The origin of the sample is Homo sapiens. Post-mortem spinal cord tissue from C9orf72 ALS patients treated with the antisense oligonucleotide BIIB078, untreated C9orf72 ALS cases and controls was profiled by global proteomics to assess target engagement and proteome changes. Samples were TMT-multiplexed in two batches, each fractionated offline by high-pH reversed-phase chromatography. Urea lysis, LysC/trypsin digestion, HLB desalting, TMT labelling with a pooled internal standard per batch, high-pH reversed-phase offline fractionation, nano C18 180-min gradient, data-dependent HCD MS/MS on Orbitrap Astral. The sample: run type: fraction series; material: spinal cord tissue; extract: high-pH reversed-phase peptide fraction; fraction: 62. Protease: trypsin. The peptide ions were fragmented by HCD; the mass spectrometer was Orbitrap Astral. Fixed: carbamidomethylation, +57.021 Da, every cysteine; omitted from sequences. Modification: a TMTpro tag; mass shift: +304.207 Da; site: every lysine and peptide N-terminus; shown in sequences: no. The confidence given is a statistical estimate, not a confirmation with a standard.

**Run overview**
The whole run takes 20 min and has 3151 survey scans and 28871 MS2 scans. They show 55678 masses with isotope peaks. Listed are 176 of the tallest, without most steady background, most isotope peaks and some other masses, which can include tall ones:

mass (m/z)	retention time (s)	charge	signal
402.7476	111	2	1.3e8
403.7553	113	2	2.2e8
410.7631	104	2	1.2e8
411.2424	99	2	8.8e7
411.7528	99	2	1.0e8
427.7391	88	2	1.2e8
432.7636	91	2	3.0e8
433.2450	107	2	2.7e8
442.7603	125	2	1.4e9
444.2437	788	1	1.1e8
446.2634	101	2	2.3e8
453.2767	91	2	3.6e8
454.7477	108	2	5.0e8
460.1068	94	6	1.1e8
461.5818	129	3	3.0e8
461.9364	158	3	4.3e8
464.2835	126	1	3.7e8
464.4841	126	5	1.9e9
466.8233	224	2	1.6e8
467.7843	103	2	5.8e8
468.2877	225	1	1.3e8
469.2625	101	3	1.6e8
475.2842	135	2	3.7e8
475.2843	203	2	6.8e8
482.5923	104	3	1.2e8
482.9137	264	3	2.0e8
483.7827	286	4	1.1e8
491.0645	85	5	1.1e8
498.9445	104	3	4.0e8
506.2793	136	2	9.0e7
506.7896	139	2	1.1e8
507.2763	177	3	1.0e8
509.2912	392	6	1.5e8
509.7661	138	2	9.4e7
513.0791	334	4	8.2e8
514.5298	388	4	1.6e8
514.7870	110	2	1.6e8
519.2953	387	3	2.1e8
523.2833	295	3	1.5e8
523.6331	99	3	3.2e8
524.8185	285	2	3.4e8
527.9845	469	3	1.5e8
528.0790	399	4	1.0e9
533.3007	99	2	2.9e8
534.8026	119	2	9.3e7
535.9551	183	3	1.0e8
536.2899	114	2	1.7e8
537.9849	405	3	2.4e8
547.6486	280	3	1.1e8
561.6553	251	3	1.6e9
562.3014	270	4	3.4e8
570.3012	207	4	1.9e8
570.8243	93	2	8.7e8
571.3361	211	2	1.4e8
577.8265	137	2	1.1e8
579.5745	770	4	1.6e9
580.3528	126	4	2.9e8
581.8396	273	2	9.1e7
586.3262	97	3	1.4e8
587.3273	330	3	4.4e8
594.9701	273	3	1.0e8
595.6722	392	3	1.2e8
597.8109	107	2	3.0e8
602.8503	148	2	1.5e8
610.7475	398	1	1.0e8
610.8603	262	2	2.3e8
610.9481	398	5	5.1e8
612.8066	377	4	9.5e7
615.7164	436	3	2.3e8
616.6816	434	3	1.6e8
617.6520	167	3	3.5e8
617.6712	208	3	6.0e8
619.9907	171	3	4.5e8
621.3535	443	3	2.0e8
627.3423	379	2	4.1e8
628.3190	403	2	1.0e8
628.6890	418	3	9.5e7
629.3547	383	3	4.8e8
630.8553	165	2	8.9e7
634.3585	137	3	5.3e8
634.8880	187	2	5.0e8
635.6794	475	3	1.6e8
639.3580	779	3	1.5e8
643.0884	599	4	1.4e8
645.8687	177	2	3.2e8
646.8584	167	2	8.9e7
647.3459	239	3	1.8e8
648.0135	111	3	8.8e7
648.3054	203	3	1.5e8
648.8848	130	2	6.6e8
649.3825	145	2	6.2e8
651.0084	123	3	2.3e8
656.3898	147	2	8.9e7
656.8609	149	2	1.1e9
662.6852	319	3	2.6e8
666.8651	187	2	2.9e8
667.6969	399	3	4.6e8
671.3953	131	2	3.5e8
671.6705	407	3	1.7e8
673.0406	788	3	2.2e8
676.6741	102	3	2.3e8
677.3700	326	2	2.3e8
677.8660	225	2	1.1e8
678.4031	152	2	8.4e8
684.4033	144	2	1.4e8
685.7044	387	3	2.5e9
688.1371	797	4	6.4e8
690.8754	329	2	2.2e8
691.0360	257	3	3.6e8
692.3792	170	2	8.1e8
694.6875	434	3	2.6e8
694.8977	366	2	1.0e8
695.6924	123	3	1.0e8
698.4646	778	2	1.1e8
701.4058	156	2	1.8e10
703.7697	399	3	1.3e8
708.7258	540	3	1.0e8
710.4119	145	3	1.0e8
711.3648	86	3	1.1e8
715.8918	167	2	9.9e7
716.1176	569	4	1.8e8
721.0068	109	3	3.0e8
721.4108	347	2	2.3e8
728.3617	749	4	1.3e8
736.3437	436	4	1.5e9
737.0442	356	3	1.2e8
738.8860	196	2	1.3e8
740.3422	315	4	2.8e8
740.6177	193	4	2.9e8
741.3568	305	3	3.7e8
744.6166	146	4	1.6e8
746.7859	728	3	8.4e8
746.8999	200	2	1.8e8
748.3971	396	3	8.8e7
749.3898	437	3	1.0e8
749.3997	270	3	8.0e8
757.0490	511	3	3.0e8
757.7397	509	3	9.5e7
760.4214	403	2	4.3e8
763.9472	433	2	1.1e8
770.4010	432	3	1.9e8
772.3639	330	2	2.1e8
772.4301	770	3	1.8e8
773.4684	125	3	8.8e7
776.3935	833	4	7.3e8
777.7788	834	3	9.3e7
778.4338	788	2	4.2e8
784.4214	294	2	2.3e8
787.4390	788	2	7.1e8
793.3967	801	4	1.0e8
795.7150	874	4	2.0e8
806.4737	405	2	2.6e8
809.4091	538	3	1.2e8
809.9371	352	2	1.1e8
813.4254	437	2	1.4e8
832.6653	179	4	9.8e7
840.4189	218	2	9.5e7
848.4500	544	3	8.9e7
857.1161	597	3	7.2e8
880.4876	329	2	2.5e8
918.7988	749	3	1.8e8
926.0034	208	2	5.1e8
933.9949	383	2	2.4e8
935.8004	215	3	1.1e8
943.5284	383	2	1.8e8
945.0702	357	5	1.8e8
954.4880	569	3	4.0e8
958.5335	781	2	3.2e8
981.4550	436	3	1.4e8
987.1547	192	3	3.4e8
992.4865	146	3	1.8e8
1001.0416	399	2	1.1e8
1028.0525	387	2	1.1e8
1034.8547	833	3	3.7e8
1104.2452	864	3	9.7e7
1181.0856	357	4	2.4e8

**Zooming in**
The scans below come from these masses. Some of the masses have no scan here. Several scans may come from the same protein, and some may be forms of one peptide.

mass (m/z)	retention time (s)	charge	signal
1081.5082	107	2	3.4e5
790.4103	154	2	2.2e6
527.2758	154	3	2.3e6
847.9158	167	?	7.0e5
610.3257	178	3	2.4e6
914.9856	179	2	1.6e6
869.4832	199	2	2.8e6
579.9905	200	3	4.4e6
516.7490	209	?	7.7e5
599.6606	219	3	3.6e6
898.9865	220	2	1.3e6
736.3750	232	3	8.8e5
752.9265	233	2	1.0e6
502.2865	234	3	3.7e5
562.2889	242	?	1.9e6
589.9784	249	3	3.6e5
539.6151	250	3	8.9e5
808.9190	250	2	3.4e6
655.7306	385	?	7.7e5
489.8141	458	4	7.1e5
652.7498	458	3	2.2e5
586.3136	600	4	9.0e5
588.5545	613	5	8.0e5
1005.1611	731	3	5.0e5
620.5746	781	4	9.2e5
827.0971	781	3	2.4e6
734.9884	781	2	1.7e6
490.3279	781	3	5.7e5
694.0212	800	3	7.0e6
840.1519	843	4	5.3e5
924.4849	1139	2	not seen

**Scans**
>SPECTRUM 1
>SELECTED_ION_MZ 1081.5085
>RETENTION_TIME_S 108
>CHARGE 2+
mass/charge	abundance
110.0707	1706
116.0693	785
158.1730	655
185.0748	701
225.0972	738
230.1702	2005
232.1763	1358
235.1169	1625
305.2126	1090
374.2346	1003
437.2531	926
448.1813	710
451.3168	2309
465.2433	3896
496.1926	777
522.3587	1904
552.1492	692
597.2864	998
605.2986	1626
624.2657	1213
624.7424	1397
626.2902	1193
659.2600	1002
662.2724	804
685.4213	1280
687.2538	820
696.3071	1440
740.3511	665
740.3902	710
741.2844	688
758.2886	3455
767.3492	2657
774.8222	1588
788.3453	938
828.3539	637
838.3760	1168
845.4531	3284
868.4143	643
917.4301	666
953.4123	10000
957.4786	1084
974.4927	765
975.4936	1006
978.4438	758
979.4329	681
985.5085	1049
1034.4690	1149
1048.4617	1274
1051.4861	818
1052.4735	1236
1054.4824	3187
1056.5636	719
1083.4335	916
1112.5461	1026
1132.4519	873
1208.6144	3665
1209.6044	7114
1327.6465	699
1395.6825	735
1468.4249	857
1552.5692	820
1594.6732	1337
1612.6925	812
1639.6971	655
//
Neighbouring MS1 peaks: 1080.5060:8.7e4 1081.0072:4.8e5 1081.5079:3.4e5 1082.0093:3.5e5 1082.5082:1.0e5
Ions assigned: -
Possible sequences: no reliable match

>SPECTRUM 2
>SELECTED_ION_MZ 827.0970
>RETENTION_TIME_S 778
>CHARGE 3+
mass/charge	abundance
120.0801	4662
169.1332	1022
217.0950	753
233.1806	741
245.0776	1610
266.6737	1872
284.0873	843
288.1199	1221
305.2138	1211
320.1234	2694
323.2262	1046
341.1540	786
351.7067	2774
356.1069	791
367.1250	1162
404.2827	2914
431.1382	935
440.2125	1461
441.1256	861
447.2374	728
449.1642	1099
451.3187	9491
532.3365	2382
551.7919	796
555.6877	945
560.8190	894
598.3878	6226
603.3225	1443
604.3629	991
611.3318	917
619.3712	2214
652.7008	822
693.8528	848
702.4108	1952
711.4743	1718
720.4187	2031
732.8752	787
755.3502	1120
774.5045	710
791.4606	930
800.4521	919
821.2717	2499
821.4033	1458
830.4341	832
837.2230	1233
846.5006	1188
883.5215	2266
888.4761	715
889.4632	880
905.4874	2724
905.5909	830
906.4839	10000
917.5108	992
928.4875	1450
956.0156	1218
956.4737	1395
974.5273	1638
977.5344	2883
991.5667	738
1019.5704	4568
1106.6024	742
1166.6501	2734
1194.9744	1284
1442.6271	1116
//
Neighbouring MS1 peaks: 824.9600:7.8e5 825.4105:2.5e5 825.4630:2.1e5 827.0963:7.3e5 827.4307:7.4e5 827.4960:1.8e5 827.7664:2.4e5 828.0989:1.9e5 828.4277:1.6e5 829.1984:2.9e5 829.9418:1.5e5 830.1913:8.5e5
Ions assigned:
451.32	y1
598.39	y2
711.47	y3
883.52	y5
404.28	b1
532.34	b2
619.37	b3
720.42	b4
791.46	b5
906.48	b6
1019.57	b7
1166.65	b8
702.41	b4-H2O
888.48	b6-H2O
889.46	b6-NH3
991.57	a7
245.08	internal DE
288.12	internal TAD
320.12	internal FGD
431.14	internal GDEE
449.16	internal FGDE
120.08	immonium F
305.21	tag ion
Possible sequences:
  VQSTADIFGDEEGDLFK	0.99
Protein: WASH complex subunit 2C (WASHC2C, Q9Y4E1) (or a close relative)

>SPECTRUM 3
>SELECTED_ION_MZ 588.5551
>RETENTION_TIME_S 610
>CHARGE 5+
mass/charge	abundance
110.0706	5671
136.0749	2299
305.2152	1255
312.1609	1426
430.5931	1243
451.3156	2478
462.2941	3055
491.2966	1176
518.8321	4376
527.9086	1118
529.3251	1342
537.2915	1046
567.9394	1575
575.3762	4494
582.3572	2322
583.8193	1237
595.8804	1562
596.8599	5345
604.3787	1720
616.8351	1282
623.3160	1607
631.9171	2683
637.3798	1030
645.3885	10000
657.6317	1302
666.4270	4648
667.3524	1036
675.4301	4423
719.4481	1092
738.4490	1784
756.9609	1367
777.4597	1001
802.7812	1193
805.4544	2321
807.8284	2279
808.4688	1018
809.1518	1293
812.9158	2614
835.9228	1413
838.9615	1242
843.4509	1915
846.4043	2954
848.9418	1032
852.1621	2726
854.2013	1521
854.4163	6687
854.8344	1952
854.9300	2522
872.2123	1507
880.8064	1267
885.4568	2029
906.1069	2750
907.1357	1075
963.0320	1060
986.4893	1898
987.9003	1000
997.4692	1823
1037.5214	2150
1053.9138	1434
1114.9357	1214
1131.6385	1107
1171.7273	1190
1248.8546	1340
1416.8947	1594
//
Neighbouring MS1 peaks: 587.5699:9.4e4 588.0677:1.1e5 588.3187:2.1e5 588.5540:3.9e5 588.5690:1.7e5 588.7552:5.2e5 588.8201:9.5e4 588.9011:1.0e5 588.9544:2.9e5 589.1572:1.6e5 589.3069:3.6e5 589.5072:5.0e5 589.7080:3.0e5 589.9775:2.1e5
Ions assigned:
451.32	y1
582.36	y2
596.86	y7^2+
645.39	y8^2+
430.59	y8^3+
838.96	y11^2+
462.29	b3^2+
518.83	b4^2+
575.38	b5^2+
631.92	b6^2+
675.43	b7^2+
756.96	b8^2+
666.43	b7-H2O^2+
110.07	immonium H
136.07	immonium Y
305.22	tag ion
Possible sequences:
  KADLILSYHPPIFRPMK	0.99
Protein: NIF3-like protein 1 (NIF3L1, Q9GZT8)

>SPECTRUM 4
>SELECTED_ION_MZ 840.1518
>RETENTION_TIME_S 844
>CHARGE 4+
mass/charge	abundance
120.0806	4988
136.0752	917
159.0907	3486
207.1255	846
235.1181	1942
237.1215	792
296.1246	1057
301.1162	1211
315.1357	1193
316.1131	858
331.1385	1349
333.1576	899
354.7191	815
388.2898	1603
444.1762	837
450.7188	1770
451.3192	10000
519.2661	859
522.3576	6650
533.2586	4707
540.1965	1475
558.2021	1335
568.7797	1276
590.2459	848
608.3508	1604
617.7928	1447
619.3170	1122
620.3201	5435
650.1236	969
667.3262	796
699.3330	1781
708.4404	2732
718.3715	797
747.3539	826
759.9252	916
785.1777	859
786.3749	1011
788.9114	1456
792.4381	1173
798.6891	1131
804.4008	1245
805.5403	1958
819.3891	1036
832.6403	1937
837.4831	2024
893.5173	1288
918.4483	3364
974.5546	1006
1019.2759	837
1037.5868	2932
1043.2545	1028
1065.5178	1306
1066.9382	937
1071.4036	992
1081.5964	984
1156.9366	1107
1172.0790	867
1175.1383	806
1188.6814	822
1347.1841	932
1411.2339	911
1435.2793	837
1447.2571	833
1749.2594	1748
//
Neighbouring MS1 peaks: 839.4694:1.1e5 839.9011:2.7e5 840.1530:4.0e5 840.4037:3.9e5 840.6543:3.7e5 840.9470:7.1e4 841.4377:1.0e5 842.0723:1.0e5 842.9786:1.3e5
Ions assigned:
451.32	y1
522.36	y2
708.44	y3
354.72	y3^2+
837.48	y4
1081.60	y6
620.32	b3
804.40	b5
918.45	b6
1065.52	b7
333.16	internal NFA
558.20	internal PSEED
120.08	immonium F
136.08	immonium Y
159.09	immonium W
Possible sequences:
  EADPSNFANFSAYPSEEDMIEWAK via the M+1 peak	0.90
Protein: Epidermal growth factor receptor substrate 15 (EPS15, P42566)

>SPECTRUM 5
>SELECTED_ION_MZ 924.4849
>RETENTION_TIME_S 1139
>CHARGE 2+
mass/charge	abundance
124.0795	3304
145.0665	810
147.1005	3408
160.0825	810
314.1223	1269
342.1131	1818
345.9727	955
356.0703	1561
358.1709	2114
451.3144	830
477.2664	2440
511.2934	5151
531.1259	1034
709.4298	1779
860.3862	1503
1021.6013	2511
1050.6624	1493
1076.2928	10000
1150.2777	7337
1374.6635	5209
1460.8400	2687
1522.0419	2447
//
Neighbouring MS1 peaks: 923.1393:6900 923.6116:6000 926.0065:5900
Ions assigned: -
Possible sequences: unassigned

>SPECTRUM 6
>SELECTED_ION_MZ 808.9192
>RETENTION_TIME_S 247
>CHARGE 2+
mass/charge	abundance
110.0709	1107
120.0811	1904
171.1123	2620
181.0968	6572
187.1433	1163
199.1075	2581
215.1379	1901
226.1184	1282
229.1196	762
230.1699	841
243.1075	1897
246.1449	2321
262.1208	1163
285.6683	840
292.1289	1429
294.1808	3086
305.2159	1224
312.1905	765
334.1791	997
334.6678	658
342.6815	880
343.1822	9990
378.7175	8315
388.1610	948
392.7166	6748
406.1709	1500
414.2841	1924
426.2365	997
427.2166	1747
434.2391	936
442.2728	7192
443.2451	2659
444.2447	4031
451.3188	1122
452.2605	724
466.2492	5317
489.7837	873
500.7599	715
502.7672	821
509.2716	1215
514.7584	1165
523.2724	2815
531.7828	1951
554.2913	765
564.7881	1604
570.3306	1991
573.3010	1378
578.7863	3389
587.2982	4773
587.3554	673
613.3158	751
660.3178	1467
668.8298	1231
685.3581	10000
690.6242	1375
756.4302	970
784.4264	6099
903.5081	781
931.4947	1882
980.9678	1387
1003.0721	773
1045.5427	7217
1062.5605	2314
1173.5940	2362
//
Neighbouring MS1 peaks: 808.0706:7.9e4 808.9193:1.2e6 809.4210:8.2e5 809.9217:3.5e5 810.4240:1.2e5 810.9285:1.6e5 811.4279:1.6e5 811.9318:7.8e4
Ions assigned:
246.14	y2
444.24	y4
442.27	b1
570.33	b2
685.36	b3
784.43	b4
931.49	b5
466.25	b5^2+
1045.54	b6
523.27	b6^2+
1173.59	b7
587.30	b7^2+
229.12	y2-NH3
426.24	y4-H2O
427.22	y4-NH3
554.29	y5-H2O
514.76	b6-NH3^2+
578.79	b7-NH3^2+
756.43	a4
171.11	internal PT-CO
181.10	internal PT-H2O
187.14	internal TL-CO
199.11	internal PT
215.14	internal TL
226.12	internal QP
243.11	internal NQ
262.12	internal FN
294.18	internal PTL-H2O
312.19	internal PTL
110.07	immonium H
120.08	immonium F
305.22	tag ion
Possible sequences:
  HQDVFNQPTLN	0.99
Protein: Fumarylacetoacetase (FAH, P16930)

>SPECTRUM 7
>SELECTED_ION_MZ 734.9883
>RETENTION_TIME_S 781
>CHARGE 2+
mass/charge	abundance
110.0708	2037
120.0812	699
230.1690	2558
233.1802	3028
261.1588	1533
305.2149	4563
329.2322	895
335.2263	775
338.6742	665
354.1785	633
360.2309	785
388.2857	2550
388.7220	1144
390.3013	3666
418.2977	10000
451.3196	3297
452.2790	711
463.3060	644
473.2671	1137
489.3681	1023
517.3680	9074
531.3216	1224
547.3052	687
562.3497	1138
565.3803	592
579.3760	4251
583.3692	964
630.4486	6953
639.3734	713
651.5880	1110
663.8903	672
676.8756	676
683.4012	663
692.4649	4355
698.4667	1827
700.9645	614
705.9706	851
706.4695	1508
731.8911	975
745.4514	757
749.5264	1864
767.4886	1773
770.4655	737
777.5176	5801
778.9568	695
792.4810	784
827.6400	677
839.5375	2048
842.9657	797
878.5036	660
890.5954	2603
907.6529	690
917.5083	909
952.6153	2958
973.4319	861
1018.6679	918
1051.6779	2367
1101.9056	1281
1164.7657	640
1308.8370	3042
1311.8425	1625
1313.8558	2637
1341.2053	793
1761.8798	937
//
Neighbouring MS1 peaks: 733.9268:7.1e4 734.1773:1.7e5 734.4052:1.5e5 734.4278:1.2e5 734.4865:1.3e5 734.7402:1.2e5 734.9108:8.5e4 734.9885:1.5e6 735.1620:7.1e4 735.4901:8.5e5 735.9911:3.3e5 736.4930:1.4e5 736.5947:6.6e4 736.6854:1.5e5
Ions assigned:
451.32	y1
579.38	y2
692.46	y3
839.54	y4
952.62	y5
1051.68	y6
418.30	b1
517.37	b2
630.45	b3
777.52	b4
890.60	b5
1018.67	b6
562.35	y2-NH3
390.30	a1
489.37	a2
749.53	a4
261.16	internal LF
120.08	immonium F
305.21	tag ion
Possible sequences:
  IVLFLQK	0.99
Protein: Unconventional myosin-Id (MYO1D, O94832)

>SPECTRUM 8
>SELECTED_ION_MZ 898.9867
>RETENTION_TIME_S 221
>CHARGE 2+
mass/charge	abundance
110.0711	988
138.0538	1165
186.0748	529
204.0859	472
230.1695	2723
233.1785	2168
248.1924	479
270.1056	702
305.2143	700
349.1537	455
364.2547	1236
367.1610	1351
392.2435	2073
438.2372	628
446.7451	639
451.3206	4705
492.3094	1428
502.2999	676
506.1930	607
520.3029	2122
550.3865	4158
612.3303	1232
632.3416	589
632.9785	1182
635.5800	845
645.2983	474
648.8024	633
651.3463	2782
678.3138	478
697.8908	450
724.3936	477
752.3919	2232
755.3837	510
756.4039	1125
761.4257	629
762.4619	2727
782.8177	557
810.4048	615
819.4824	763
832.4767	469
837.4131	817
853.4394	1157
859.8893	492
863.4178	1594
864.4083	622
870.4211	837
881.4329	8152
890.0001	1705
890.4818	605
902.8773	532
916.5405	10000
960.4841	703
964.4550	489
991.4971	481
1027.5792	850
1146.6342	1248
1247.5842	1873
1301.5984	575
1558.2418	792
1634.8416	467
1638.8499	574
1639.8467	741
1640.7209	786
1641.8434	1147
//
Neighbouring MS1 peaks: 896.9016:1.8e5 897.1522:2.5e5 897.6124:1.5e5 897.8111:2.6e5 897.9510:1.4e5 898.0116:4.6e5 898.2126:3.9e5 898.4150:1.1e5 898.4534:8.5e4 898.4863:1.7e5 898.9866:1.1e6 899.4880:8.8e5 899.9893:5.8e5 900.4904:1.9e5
Ions assigned:
451.32	y1
550.39	y2
762.46	y4
819.48	y5
916.54	y6
1146.63	y8
392.24	b1
520.30	b2
651.35	b3
752.39	b4
881.43	b5
1247.58	b9
1027.58	y7-H2O
502.30	b2-H2O
863.42	b5-H2O
864.41	b5-NH3
960.48	b6-H2O
364.25	a1
492.31	a2
724.39	a4
853.44	a5
890.48	prec-NH3^2+
270.11	internal GPD
367.16	internal PGPD
305.21	tag ion
Possible sequences:
  SQMTEPGPDVK	0.99
Protein: Protein IMPACT (IMPACT, Q9P2X3)

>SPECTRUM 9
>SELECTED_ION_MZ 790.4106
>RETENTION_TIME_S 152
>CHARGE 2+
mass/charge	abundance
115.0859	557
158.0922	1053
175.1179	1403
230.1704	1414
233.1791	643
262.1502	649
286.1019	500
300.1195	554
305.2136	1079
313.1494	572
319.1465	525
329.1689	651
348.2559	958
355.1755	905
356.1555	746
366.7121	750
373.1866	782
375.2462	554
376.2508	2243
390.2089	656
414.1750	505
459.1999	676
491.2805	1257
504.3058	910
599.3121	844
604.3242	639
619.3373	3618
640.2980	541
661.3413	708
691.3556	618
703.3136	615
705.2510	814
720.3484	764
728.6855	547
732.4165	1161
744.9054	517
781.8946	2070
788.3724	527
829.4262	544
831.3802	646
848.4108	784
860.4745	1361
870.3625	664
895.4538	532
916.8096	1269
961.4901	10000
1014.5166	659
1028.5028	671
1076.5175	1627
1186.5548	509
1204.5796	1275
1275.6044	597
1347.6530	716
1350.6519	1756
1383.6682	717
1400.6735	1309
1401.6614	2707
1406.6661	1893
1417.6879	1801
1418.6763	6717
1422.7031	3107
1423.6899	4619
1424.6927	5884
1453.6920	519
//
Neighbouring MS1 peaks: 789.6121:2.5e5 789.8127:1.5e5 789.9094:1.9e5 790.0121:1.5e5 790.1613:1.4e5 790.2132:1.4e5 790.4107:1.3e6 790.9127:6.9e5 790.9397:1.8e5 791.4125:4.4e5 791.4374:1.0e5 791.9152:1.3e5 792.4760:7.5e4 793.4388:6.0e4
Ions assigned:
175.12	y1
262.15	y2
390.21	y3
720.35	y6
848.41	y7
961.49	y8
1076.52	y9
1204.58	y10
376.25	b1
504.31	b2
619.34	b3
732.42	b4
860.47	b5
158.09	y1-NH3
373.19	y3-NH3
703.31	y6-NH3
831.38	y7-NH3
1186.55	y10-H2O
348.26	a1
781.89	prec-NH3^2+
459.20	internal IQCG
305.21	tag ion
Possible sequences:
  AQDIQCGLQSR	0.99
Protein: NudC domain-containing protein 2 (NUDCD2, Q8WVJ2)

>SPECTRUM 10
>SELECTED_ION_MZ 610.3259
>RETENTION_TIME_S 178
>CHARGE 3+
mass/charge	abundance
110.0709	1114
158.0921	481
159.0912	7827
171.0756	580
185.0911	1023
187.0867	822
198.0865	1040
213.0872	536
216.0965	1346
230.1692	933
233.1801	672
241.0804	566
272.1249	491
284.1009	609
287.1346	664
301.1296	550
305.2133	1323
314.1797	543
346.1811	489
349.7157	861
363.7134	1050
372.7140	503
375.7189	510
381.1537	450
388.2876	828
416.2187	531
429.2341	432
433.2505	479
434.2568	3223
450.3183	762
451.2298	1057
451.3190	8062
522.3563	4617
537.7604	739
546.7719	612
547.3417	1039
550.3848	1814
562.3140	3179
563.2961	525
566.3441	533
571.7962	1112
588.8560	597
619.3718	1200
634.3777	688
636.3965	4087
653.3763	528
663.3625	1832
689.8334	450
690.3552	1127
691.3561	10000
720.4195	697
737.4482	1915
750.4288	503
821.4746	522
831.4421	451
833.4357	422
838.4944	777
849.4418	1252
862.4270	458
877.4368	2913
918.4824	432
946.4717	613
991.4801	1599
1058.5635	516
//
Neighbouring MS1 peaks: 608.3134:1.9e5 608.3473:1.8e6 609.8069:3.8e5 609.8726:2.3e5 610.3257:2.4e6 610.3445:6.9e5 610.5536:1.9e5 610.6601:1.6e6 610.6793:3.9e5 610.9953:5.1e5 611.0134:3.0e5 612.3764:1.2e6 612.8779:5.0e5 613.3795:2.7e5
Ions assigned:
451.32	y1
522.36	y2
636.40	y3
737.45	y4
838.49	y5
434.26	b1
562.31	b2
691.36	b3
877.44	b4
991.48	b5
619.37	y3-NH3
720.42	y4-NH3
821.47	y5-NH3
663.36	a3
849.44	a4
198.09	internal NT-H2O
216.10	internal NT
287.13	internal TNA
301.13	internal WN
159.09	immonium W
305.21	tag ion
Possible sequences:
  EQEWNTTNAK	0.99
Protein: RAB7A-interacting MON1-CCZ1 complex subunit 1 (RIMOC1, A6NDU8)

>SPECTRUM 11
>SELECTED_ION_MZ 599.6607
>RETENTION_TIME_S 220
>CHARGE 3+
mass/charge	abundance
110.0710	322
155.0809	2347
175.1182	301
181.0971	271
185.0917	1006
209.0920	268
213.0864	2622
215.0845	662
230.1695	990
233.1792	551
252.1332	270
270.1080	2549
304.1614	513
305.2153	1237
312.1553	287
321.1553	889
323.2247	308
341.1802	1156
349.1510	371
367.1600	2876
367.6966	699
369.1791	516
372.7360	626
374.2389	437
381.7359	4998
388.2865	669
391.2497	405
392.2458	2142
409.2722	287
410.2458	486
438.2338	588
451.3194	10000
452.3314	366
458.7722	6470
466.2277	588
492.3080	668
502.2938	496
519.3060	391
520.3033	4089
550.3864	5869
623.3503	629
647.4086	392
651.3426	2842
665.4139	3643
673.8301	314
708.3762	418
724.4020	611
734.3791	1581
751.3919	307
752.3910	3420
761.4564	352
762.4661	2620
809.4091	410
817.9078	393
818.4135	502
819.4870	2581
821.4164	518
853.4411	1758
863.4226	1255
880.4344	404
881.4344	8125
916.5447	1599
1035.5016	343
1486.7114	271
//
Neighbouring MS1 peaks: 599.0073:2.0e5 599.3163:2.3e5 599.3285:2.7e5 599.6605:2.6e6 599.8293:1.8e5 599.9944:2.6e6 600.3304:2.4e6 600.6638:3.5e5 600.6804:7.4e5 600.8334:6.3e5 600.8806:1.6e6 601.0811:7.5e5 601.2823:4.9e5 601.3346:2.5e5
The same neutral mass as scan 8, in a different charge state and at about the same time. The peaks in common include scan 8's b3, b4, b5, y1, y2, y4, y5 and y6.
Ions assigned:
451.32	y1
550.39	y2
665.41	y3
762.47	y4
381.74	y4^2+
819.49	y5
410.25	y5^2+
916.54	y6
458.77	y6^2+
392.25	b1
520.30	b2
651.34	b3
752.39	b4
881.43	b5
1035.50	b7
647.41	y3-H2O
372.74	y4-H2O^2+
502.29	b2-H2O
734.38	b4-H2O
863.42	b5-H2O
492.31	a2
623.35	a3
853.44	a5
155.08	internal PG
185.09	internal PD-CO
213.09	internal PD
252.13	internal PGP
270.11	internal GPD
312.16	internal PDV
367.16	internal PGPD
466.23	internal PGPDV
305.22	tag ion
Possible sequences:
  SQMTEPGPDVK	0.99
Protein: Protein IMPACT (IMPACT, Q9P2X3)

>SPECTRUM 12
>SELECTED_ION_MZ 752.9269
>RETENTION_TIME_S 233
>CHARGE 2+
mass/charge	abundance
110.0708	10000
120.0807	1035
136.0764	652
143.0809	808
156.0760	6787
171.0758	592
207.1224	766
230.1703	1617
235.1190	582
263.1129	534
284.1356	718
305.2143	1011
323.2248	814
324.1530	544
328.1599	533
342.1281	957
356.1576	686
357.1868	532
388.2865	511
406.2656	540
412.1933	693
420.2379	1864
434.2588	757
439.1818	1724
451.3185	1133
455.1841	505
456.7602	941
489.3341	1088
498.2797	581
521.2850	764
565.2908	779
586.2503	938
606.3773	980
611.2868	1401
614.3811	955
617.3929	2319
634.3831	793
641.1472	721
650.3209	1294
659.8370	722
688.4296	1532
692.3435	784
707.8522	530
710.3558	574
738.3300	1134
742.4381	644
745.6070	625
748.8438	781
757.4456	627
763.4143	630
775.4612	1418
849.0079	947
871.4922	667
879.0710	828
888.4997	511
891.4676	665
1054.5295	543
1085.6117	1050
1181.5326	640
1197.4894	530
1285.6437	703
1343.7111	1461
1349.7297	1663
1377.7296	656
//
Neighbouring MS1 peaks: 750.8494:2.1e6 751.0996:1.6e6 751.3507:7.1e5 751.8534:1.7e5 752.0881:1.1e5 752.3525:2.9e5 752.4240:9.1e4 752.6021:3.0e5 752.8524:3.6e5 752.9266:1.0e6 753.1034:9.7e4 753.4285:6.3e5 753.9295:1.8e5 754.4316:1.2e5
Ions assigned:
451.32	y1
614.38	y2
742.44	y3
871.49	y4
1085.61	y6
420.24	b1
521.29	b2
634.38	b3
763.41	b4
891.47	b5
1054.53	b6
606.38	a3
136.08	immonium Y
305.21	tag ion
Possible sequences:
  DTIEQYK	0.99
Protein: Unconventional myosin-Id (MYO1D, O94832)

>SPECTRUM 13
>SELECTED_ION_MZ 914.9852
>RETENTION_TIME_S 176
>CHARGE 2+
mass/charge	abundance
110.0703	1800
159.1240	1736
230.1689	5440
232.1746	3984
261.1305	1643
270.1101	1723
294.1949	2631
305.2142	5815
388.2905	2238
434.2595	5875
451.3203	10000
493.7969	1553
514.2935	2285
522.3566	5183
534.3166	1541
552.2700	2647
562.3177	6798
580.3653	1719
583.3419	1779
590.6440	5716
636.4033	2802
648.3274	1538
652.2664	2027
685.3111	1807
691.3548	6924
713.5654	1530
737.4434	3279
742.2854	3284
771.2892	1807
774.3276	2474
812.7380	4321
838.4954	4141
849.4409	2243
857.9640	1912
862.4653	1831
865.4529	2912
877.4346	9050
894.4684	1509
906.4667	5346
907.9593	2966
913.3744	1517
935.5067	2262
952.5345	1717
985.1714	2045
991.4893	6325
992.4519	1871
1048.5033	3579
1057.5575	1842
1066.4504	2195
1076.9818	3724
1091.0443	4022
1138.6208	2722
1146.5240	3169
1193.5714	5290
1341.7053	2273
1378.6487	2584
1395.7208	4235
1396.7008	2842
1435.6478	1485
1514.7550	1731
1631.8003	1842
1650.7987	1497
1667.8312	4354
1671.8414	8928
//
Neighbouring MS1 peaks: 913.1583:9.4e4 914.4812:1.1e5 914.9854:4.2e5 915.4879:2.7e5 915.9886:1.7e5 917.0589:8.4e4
Same neutral mass as scan 10, in a different charge state and at about the same time. The peaks in common include scan 10's b3, b4, b5, y1, y2, y3, y4 and y5.
Ions assigned:
451.32	y1
522.36	y2
636.40	y3
737.44	y4
838.50	y5
952.53	y6
1138.62	y7
1395.72	y9
434.26	b1
562.32	b2
691.35	b3
877.43	b4
991.49	b5
1193.57	b7
1378.65	b9
935.51	y6-NH3
534.32	a2
849.44	a4
906.47	prec-NH3^2+
305.21	tag ion
Possible sequences:
  EQEWNTTNAK	0.99
Protein: RAB7A-interacting MON1-CCZ1 complex subunit 1 (RIMOC1, A6NDU8)

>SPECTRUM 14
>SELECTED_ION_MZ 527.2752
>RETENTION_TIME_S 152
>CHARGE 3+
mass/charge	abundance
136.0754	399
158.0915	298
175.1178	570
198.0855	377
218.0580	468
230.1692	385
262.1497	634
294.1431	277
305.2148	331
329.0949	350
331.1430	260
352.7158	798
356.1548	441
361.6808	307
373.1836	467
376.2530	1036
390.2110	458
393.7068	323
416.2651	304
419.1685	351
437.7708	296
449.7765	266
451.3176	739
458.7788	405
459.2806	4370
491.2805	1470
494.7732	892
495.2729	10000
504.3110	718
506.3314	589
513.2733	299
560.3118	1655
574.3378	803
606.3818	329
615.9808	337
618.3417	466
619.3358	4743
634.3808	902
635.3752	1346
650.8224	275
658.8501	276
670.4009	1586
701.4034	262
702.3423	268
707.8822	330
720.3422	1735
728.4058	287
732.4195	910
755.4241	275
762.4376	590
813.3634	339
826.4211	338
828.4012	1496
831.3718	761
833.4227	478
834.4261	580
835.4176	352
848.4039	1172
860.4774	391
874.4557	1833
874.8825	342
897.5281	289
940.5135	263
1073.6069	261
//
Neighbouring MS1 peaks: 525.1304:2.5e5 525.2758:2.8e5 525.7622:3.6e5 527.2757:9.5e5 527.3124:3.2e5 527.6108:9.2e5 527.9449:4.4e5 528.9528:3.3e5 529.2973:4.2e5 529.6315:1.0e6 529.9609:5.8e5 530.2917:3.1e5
Same neutral mass as scan 9, in a different charge state and at about the same time. Recurring here: scan 9's b3, b4, b5, y1, y2, y3, y6 and y7.
Ions assigned:
175.12	y1
262.15	y2
390.21	y3
560.31	y5
720.34	y6
848.40	y7
376.25	b1
504.31	b2
619.34	b3
732.42	b4
860.48	b5
158.09	y1-NH3
373.18	y3-NH3
702.34	y6-H2O
831.37	y7-NH3
331.14	internal CGL
305.21	tag ion
Possible sequences:
  AQDIQCGLQSR	0.99
Protein: NudC domain-containing protein 2 (NUDCD2, Q8WVJ2)

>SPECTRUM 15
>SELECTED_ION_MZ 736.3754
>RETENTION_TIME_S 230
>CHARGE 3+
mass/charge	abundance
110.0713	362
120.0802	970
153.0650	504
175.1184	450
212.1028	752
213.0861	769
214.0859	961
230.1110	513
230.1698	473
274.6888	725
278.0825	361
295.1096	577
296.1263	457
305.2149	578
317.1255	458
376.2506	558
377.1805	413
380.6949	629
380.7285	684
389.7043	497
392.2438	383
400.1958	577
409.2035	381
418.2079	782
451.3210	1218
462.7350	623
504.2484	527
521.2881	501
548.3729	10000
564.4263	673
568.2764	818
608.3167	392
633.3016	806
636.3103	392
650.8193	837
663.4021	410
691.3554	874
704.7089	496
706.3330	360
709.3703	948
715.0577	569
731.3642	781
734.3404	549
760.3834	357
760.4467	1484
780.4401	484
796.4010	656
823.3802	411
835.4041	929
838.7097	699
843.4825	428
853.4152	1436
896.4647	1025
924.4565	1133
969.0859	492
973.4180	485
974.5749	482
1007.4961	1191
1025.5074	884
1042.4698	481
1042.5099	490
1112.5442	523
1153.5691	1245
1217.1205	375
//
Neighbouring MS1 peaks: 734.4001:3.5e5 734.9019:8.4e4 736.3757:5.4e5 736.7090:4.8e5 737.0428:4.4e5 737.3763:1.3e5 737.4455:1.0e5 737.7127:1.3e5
Ions assigned:
451.32	y1
548.37	y2
274.69	y2^2+
663.40	y3
760.45	y4
380.73	y4^2+
392.24	b1
521.29	b2
608.32	b3
709.37	b4
796.40	b5
853.42	b6
924.46	b7
1025.51	b8
1153.57	b9
843.48	y5-CH4SO
691.36	b4-H2O
835.40	b6-H2O
1007.50	b8-H2O
896.46	a7
212.10	internal TQ-H2O
213.09	internal PD
230.11	internal TQ
295.11	internal FM[+15.9949]
377.18	internal TQF
120.08	immonium F
305.21	tag ion
Possible sequences:
  SESTSGATQFM[+15.9949]PDPK	0.99
Protein: MICOS complex subunit MIC27 (APOOL, Q6UXV4)

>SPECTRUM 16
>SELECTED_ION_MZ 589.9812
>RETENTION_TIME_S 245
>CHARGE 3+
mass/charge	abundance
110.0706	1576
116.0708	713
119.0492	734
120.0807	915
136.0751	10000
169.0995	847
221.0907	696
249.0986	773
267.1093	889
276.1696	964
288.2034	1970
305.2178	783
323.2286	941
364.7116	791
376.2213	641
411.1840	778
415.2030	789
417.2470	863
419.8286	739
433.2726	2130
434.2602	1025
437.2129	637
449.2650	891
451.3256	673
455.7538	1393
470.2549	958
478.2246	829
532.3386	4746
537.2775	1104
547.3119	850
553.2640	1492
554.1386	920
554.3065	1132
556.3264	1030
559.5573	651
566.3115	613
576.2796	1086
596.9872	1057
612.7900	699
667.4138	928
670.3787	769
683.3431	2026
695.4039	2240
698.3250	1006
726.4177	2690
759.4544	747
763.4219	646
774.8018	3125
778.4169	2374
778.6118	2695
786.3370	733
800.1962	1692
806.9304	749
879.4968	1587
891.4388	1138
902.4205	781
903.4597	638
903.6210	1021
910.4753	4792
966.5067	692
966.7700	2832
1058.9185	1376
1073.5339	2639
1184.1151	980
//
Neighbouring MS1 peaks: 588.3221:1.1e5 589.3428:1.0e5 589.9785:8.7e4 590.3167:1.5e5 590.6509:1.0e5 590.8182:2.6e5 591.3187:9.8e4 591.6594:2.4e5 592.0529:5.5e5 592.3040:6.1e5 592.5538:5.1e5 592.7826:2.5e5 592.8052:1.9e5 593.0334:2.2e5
Ions assigned:
288.20	y2
417.25	y3
554.31	y4
683.34	y5
910.48	y8
1073.53	y9
537.28	y9^2+
433.27	b1
532.34	b2
695.40	b3
778.42	y6-H2O
667.41	a3
221.09	internal YG
249.10	internal EH-H2O
267.11	internal EH
437.21	internal GIEH
110.07	immonium H
136.08	immonium Y
Possible sequences:
  QVYYGGIEHEIR	0.99
Protein: Small G protein signaling modulator 2 (SGSM2, O43147)

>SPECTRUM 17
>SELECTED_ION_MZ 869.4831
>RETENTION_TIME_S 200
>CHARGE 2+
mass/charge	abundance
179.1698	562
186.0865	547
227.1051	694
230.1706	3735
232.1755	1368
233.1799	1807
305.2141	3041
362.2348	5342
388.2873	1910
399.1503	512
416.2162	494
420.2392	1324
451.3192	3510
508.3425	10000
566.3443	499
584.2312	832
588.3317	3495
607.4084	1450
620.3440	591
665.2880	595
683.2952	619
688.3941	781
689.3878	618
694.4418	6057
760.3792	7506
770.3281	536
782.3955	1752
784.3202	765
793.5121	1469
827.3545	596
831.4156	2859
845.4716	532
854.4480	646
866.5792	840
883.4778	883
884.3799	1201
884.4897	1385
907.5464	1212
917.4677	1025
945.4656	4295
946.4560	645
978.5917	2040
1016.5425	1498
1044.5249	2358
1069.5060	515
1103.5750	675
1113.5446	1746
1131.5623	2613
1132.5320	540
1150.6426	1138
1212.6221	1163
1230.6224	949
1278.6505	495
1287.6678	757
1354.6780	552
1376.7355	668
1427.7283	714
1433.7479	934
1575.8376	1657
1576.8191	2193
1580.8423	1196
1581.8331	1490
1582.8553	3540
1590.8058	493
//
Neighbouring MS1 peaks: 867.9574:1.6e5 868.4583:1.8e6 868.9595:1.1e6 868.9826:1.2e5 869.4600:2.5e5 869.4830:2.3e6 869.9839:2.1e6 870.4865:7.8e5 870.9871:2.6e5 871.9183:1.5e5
Ions assigned:
451.32	y1
508.34	y2
607.41	y3
694.44	y4
793.51	y5
907.55	y6
978.59	y7
1150.64	y9
1376.74	y11
362.23	b1
588.33	b3
760.38	b5
831.42	b6
945.47	b7
1044.52	b8
1131.56	b9
1230.62	b10
1287.67	b11
1113.54	b9-H2O
1212.62	b10-H2O
917.47	a7
186.09	internal AN
399.15	internal PEGD
584.23	internal PEGDAN
305.21	tag ion
Possible sequences:
  GPEGDANVSVGK	0.99
Protein: Sodium- and chloride-dependent glycine transporter 2 (SLC6A5, Q9Y345)

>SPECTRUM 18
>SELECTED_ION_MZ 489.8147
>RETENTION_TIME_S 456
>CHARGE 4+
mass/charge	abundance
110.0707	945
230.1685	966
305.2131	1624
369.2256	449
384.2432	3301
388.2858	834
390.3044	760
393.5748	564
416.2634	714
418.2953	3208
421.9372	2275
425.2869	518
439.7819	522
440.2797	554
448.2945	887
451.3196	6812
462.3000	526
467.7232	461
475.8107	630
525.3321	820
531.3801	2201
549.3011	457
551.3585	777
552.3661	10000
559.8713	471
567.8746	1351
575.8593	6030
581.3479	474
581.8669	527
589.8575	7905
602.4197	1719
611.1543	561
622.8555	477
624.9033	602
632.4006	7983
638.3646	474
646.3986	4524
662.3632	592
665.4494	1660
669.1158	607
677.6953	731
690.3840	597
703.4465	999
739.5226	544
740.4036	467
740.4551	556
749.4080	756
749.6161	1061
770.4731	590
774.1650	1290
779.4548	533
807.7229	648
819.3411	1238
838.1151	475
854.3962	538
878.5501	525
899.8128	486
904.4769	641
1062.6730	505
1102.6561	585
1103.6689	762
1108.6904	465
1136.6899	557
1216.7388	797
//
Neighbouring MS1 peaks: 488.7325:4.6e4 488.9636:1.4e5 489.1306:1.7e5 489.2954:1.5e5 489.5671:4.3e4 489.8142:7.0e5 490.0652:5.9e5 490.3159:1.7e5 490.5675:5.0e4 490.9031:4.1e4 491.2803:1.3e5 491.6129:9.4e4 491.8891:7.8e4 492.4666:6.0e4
Ions assigned:
451.32	y1
552.37	y2
665.45	y3
418.30	b1
531.38	b2
602.42	b3
448.29	b5^2+
589.86	b7^2+
393.57	b7^3+
646.40	b8^2+
878.55	b5-NH3
439.78	b5-NH3^2+
581.35	b7-NH3^2+
390.30	a1
110.07	immonium H
305.21	tag ion
440.28	b5-NH3^2+ M+1
Possible sequences:
  LLAHRPWLITK	0.99
Protein: Sestrin-2 (SESN2, P58004) (or a close relative)

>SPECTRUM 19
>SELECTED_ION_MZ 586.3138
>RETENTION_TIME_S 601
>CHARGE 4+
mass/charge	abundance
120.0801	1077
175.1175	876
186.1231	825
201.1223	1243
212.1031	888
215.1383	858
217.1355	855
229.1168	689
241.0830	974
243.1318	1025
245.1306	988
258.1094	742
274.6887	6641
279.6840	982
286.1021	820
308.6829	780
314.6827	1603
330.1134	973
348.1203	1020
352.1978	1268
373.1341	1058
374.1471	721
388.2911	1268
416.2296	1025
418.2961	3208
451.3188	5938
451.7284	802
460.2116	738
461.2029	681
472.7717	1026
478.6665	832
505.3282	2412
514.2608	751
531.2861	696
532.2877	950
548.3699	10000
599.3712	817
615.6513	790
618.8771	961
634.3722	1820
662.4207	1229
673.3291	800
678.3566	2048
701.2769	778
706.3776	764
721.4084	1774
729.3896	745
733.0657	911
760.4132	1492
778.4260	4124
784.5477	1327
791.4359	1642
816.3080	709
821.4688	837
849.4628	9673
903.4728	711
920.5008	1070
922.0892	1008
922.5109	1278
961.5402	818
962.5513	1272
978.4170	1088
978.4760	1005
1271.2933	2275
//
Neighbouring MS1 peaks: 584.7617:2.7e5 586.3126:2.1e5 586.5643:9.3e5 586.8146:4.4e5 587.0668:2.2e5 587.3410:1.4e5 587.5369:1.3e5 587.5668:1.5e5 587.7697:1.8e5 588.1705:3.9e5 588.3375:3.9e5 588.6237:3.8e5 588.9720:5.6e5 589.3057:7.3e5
Ions assigned:
451.32	y1
548.37	y2
274.69	y2^2+
662.42	y3
920.50	y5
418.30	b1
505.33	b2
634.37	b3
721.41	b4
778.43	b5
849.46	b6
962.55	b7
903.47	y5-NH3
760.41	b5-H2O
821.47	a6
201.12	internal DL-CO
212.10	internal NP
215.14	internal LE-CO
217.14	internal IM-CO
229.12	internal DL
243.13	internal LE
245.13	internal IM
330.11	internal MTD-H2O
348.12	internal MTD
373.13	internal EEN
461.20	internal IMTD
Possible sequences:
  LSESGAIMTDLEENPK	0.99
Protein: Phosducin-like protein 3 (PDCL3, Q9H2J4)

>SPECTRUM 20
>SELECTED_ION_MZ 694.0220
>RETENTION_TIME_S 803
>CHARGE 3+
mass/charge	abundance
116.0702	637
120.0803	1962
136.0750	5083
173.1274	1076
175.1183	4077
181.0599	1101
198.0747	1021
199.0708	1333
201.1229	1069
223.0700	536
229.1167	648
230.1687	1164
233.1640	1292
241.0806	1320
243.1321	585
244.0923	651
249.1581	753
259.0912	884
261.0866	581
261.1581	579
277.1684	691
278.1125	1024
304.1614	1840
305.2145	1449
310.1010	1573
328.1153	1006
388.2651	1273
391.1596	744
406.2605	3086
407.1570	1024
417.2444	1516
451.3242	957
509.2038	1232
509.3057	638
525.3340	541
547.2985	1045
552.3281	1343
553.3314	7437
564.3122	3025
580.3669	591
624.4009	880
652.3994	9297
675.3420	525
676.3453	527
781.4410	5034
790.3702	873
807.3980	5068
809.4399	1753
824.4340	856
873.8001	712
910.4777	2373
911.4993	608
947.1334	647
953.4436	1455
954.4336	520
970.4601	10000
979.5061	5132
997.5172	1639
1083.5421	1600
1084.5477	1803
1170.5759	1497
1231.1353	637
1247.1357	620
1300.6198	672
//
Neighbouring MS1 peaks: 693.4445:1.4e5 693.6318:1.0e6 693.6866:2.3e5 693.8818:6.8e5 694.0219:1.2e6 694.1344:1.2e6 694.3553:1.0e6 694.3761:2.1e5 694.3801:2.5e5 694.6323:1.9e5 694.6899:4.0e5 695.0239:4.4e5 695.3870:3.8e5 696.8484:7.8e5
Ions assigned:
175.12	y1
304.16	y2
417.24	y3
564.31	y4
807.40	y6
970.46	y7
1083.54	y8
1170.58	y9
406.26	b1
553.33	b2
652.40	b3
781.44	b4
910.48	b5
997.52	b6
675.34	y5-H2O
790.37	y6-NH3
953.44	y7-NH3
979.51	b6-H2O
525.33	a2
624.40	a3
173.13	internal SI-CO
201.12	internal SI
229.12	internal VE
233.16	internal FL-CO
241.08	internal EE-H2O
243.13	internal LE
244.09	internal NE
259.09	internal EE
261.16	internal FL
278.11	internal YN
391.16	internal NEF
407.16	internal YNE
120.08	immonium F
136.08	immonium Y
305.21	tag ion
1084.55	y8 M+1
Possible sequences:
  TFVEESIYNEFLER	0.99
Protein: Aldehyde dehydrogenase X, mitochondrial (ALDH1B1, P30837)

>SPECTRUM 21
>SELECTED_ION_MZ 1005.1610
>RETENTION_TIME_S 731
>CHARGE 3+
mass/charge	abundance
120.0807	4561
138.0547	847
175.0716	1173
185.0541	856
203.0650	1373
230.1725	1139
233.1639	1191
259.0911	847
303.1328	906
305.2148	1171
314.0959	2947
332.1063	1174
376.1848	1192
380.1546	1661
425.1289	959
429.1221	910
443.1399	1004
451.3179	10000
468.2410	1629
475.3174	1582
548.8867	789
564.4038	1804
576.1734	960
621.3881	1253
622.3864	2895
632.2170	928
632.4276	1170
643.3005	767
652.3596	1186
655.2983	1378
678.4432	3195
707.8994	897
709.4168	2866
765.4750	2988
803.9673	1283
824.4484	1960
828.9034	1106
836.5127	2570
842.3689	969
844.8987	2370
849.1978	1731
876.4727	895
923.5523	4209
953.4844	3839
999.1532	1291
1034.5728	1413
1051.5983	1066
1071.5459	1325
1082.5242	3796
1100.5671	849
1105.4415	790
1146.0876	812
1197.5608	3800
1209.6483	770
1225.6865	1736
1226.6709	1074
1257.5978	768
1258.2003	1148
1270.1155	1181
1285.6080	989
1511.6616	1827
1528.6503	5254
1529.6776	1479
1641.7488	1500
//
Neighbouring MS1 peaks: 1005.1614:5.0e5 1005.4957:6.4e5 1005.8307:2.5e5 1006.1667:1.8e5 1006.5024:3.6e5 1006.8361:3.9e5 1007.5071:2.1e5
Ions assigned:
451.32	y1
564.40	y2
678.44	y3
765.48	y4
836.51	y5
923.55	y6
1051.60	y7
475.32	b2
622.39	b3
709.42	b4
824.45	b5
953.48	b6
1082.52	b7
1197.56	b8
1528.65	b11
1641.75	b12
1034.57	y7-NH3
999.15	prec-H2O^3+
175.07	internal SS
185.05	internal SD-H2O
203.07	internal SD
259.09	internal EE
314.10	internal SDE-H2O
332.11	internal SDE
376.18	internal DLF
120.08	immonium F
305.21	tag ion
Possible sequences:
  GLFSDEEDSEDLFSSQSASNLK	0.99
Protein: WASH complex subunit 2C (WASHC2C, Q9Y4E1)

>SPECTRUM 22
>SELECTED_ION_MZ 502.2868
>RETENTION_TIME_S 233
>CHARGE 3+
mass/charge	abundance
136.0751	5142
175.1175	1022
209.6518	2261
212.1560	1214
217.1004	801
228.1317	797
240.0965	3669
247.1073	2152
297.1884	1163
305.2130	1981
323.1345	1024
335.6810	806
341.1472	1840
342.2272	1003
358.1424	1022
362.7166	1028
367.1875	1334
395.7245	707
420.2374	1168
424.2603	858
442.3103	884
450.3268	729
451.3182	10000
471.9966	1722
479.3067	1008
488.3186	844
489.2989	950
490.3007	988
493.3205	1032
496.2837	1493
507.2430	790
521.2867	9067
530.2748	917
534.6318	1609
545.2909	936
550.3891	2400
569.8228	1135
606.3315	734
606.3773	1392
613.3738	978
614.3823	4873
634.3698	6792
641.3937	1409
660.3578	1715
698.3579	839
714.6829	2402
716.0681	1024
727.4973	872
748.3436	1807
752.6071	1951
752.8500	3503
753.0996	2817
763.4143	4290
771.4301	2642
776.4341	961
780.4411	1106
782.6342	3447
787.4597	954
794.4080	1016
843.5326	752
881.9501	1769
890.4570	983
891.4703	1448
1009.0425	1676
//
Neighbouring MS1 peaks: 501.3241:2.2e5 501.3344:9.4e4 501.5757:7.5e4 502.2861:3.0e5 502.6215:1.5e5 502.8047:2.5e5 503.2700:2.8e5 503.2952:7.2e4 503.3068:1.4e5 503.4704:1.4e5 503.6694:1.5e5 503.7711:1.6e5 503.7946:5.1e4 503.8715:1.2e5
Same neutral mass as scan 12, in a different charge state and at about the same time. Shared peaks include that scan's b1, b2, b3, b4, b5, y1 and y2.
Ions assigned:
451.32	y1
614.38	y2
420.24	b1
521.29	b2
634.37	b3
763.41	b4
891.47	b5
606.38	a3
496.28	prec-H2O^3+
136.08	immonium Y
305.21	tag ion
Possible sequences:
  DTIEQYK	0.98
Protein: Unconventional myosin-Id (MYO1D, O94832)

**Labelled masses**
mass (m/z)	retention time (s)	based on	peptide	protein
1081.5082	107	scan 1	not assigned	-
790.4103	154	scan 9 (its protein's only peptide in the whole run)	AQDIQCGLQSR	NUDCD2 (rests on one peptide)
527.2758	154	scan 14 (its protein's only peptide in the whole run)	AQDIQCGLQSR	NUDCD2 (rests on one peptide)
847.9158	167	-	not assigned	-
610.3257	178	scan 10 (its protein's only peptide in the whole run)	EQEWNTTNAK	RIMOC1 (rests on one peptide)
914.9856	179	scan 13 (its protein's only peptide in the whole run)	EQEWNTTNAK	RIMOC1 (rests on one peptide)
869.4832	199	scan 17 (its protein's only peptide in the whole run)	GPEGDANVSVGK	SLC6A5 (rests on one peptide)
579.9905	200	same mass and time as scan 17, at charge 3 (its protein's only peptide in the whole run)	GPEGDANVSVGK	SLC6A5 (rests on one peptide)
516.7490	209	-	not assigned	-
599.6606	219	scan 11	SQMTEPGPDVK	IMPACT
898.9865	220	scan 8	SQMTEPGPDVK	IMPACT
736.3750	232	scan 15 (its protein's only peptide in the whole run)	SESTSGATQFM[+15.9949]PDPK	APOOL (rests on one peptide)
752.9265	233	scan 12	DTIEQYK	MYO1D
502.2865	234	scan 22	DTIEQYK	MYO1D
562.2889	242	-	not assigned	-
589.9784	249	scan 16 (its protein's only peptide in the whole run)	QVYYGGIEHEIR	SGSM2 (rests on one peptide)
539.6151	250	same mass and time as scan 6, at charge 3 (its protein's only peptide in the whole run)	HQDVFNQPTLN	FAH (rests on one peptide)
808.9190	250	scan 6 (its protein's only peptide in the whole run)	HQDVFNQPTLN	FAH (rests on one peptide)
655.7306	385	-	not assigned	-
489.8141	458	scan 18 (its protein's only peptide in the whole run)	LLAHRPWLITK	SESN2 (or a close relative) (rests on one peptide)
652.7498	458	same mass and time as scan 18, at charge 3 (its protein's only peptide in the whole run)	LLAHRPWLITK	SESN2 (or a close relative) (rests on one peptide)
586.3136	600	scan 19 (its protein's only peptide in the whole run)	LSESGAIMTDLEENPK	PDCL3 (rests on one peptide)
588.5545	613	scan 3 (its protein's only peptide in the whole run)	KADLILSYHPPIFRPMK	NIF3L1 (rests on one peptide)
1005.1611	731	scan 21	GLFSDEEDSEDLFSSQSASNLK	WASHC2C
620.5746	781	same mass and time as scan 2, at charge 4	VQSTADIFGDEEGDLFK	WASHC2C (or a close relative)
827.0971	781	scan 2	VQSTADIFGDEEGDLFK	WASHC2C (or a close relative)
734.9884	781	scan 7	IVLFLQK	MYO1D
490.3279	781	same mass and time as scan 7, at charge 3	IVLFLQK	MYO1D
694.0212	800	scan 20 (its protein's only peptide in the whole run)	TFVEESIYNEFLER	ALDH1B1 (rests on one peptide)
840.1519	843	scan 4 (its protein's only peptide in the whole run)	EADPSNFANFSAYPSEEDMIEWAK via the M+1 peak	EPS15 (rests on one peptide)
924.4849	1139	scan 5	not assigned	-

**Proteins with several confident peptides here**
- Scans 2 and 21: 2 peptides of WASH complex subunit 2C (WASHC2C, Q9Y4E1). These scans cover residues 476-492 and 536-557 of its 1341 residues. 1 of the peptides could also come from a close relative.
- Scans 7, 12 and 22: 2 peptides of Unconventional myosin-Id (MYO1D, O94832). These scans cover residues 61-67 and 701-707 of its 1006 residues.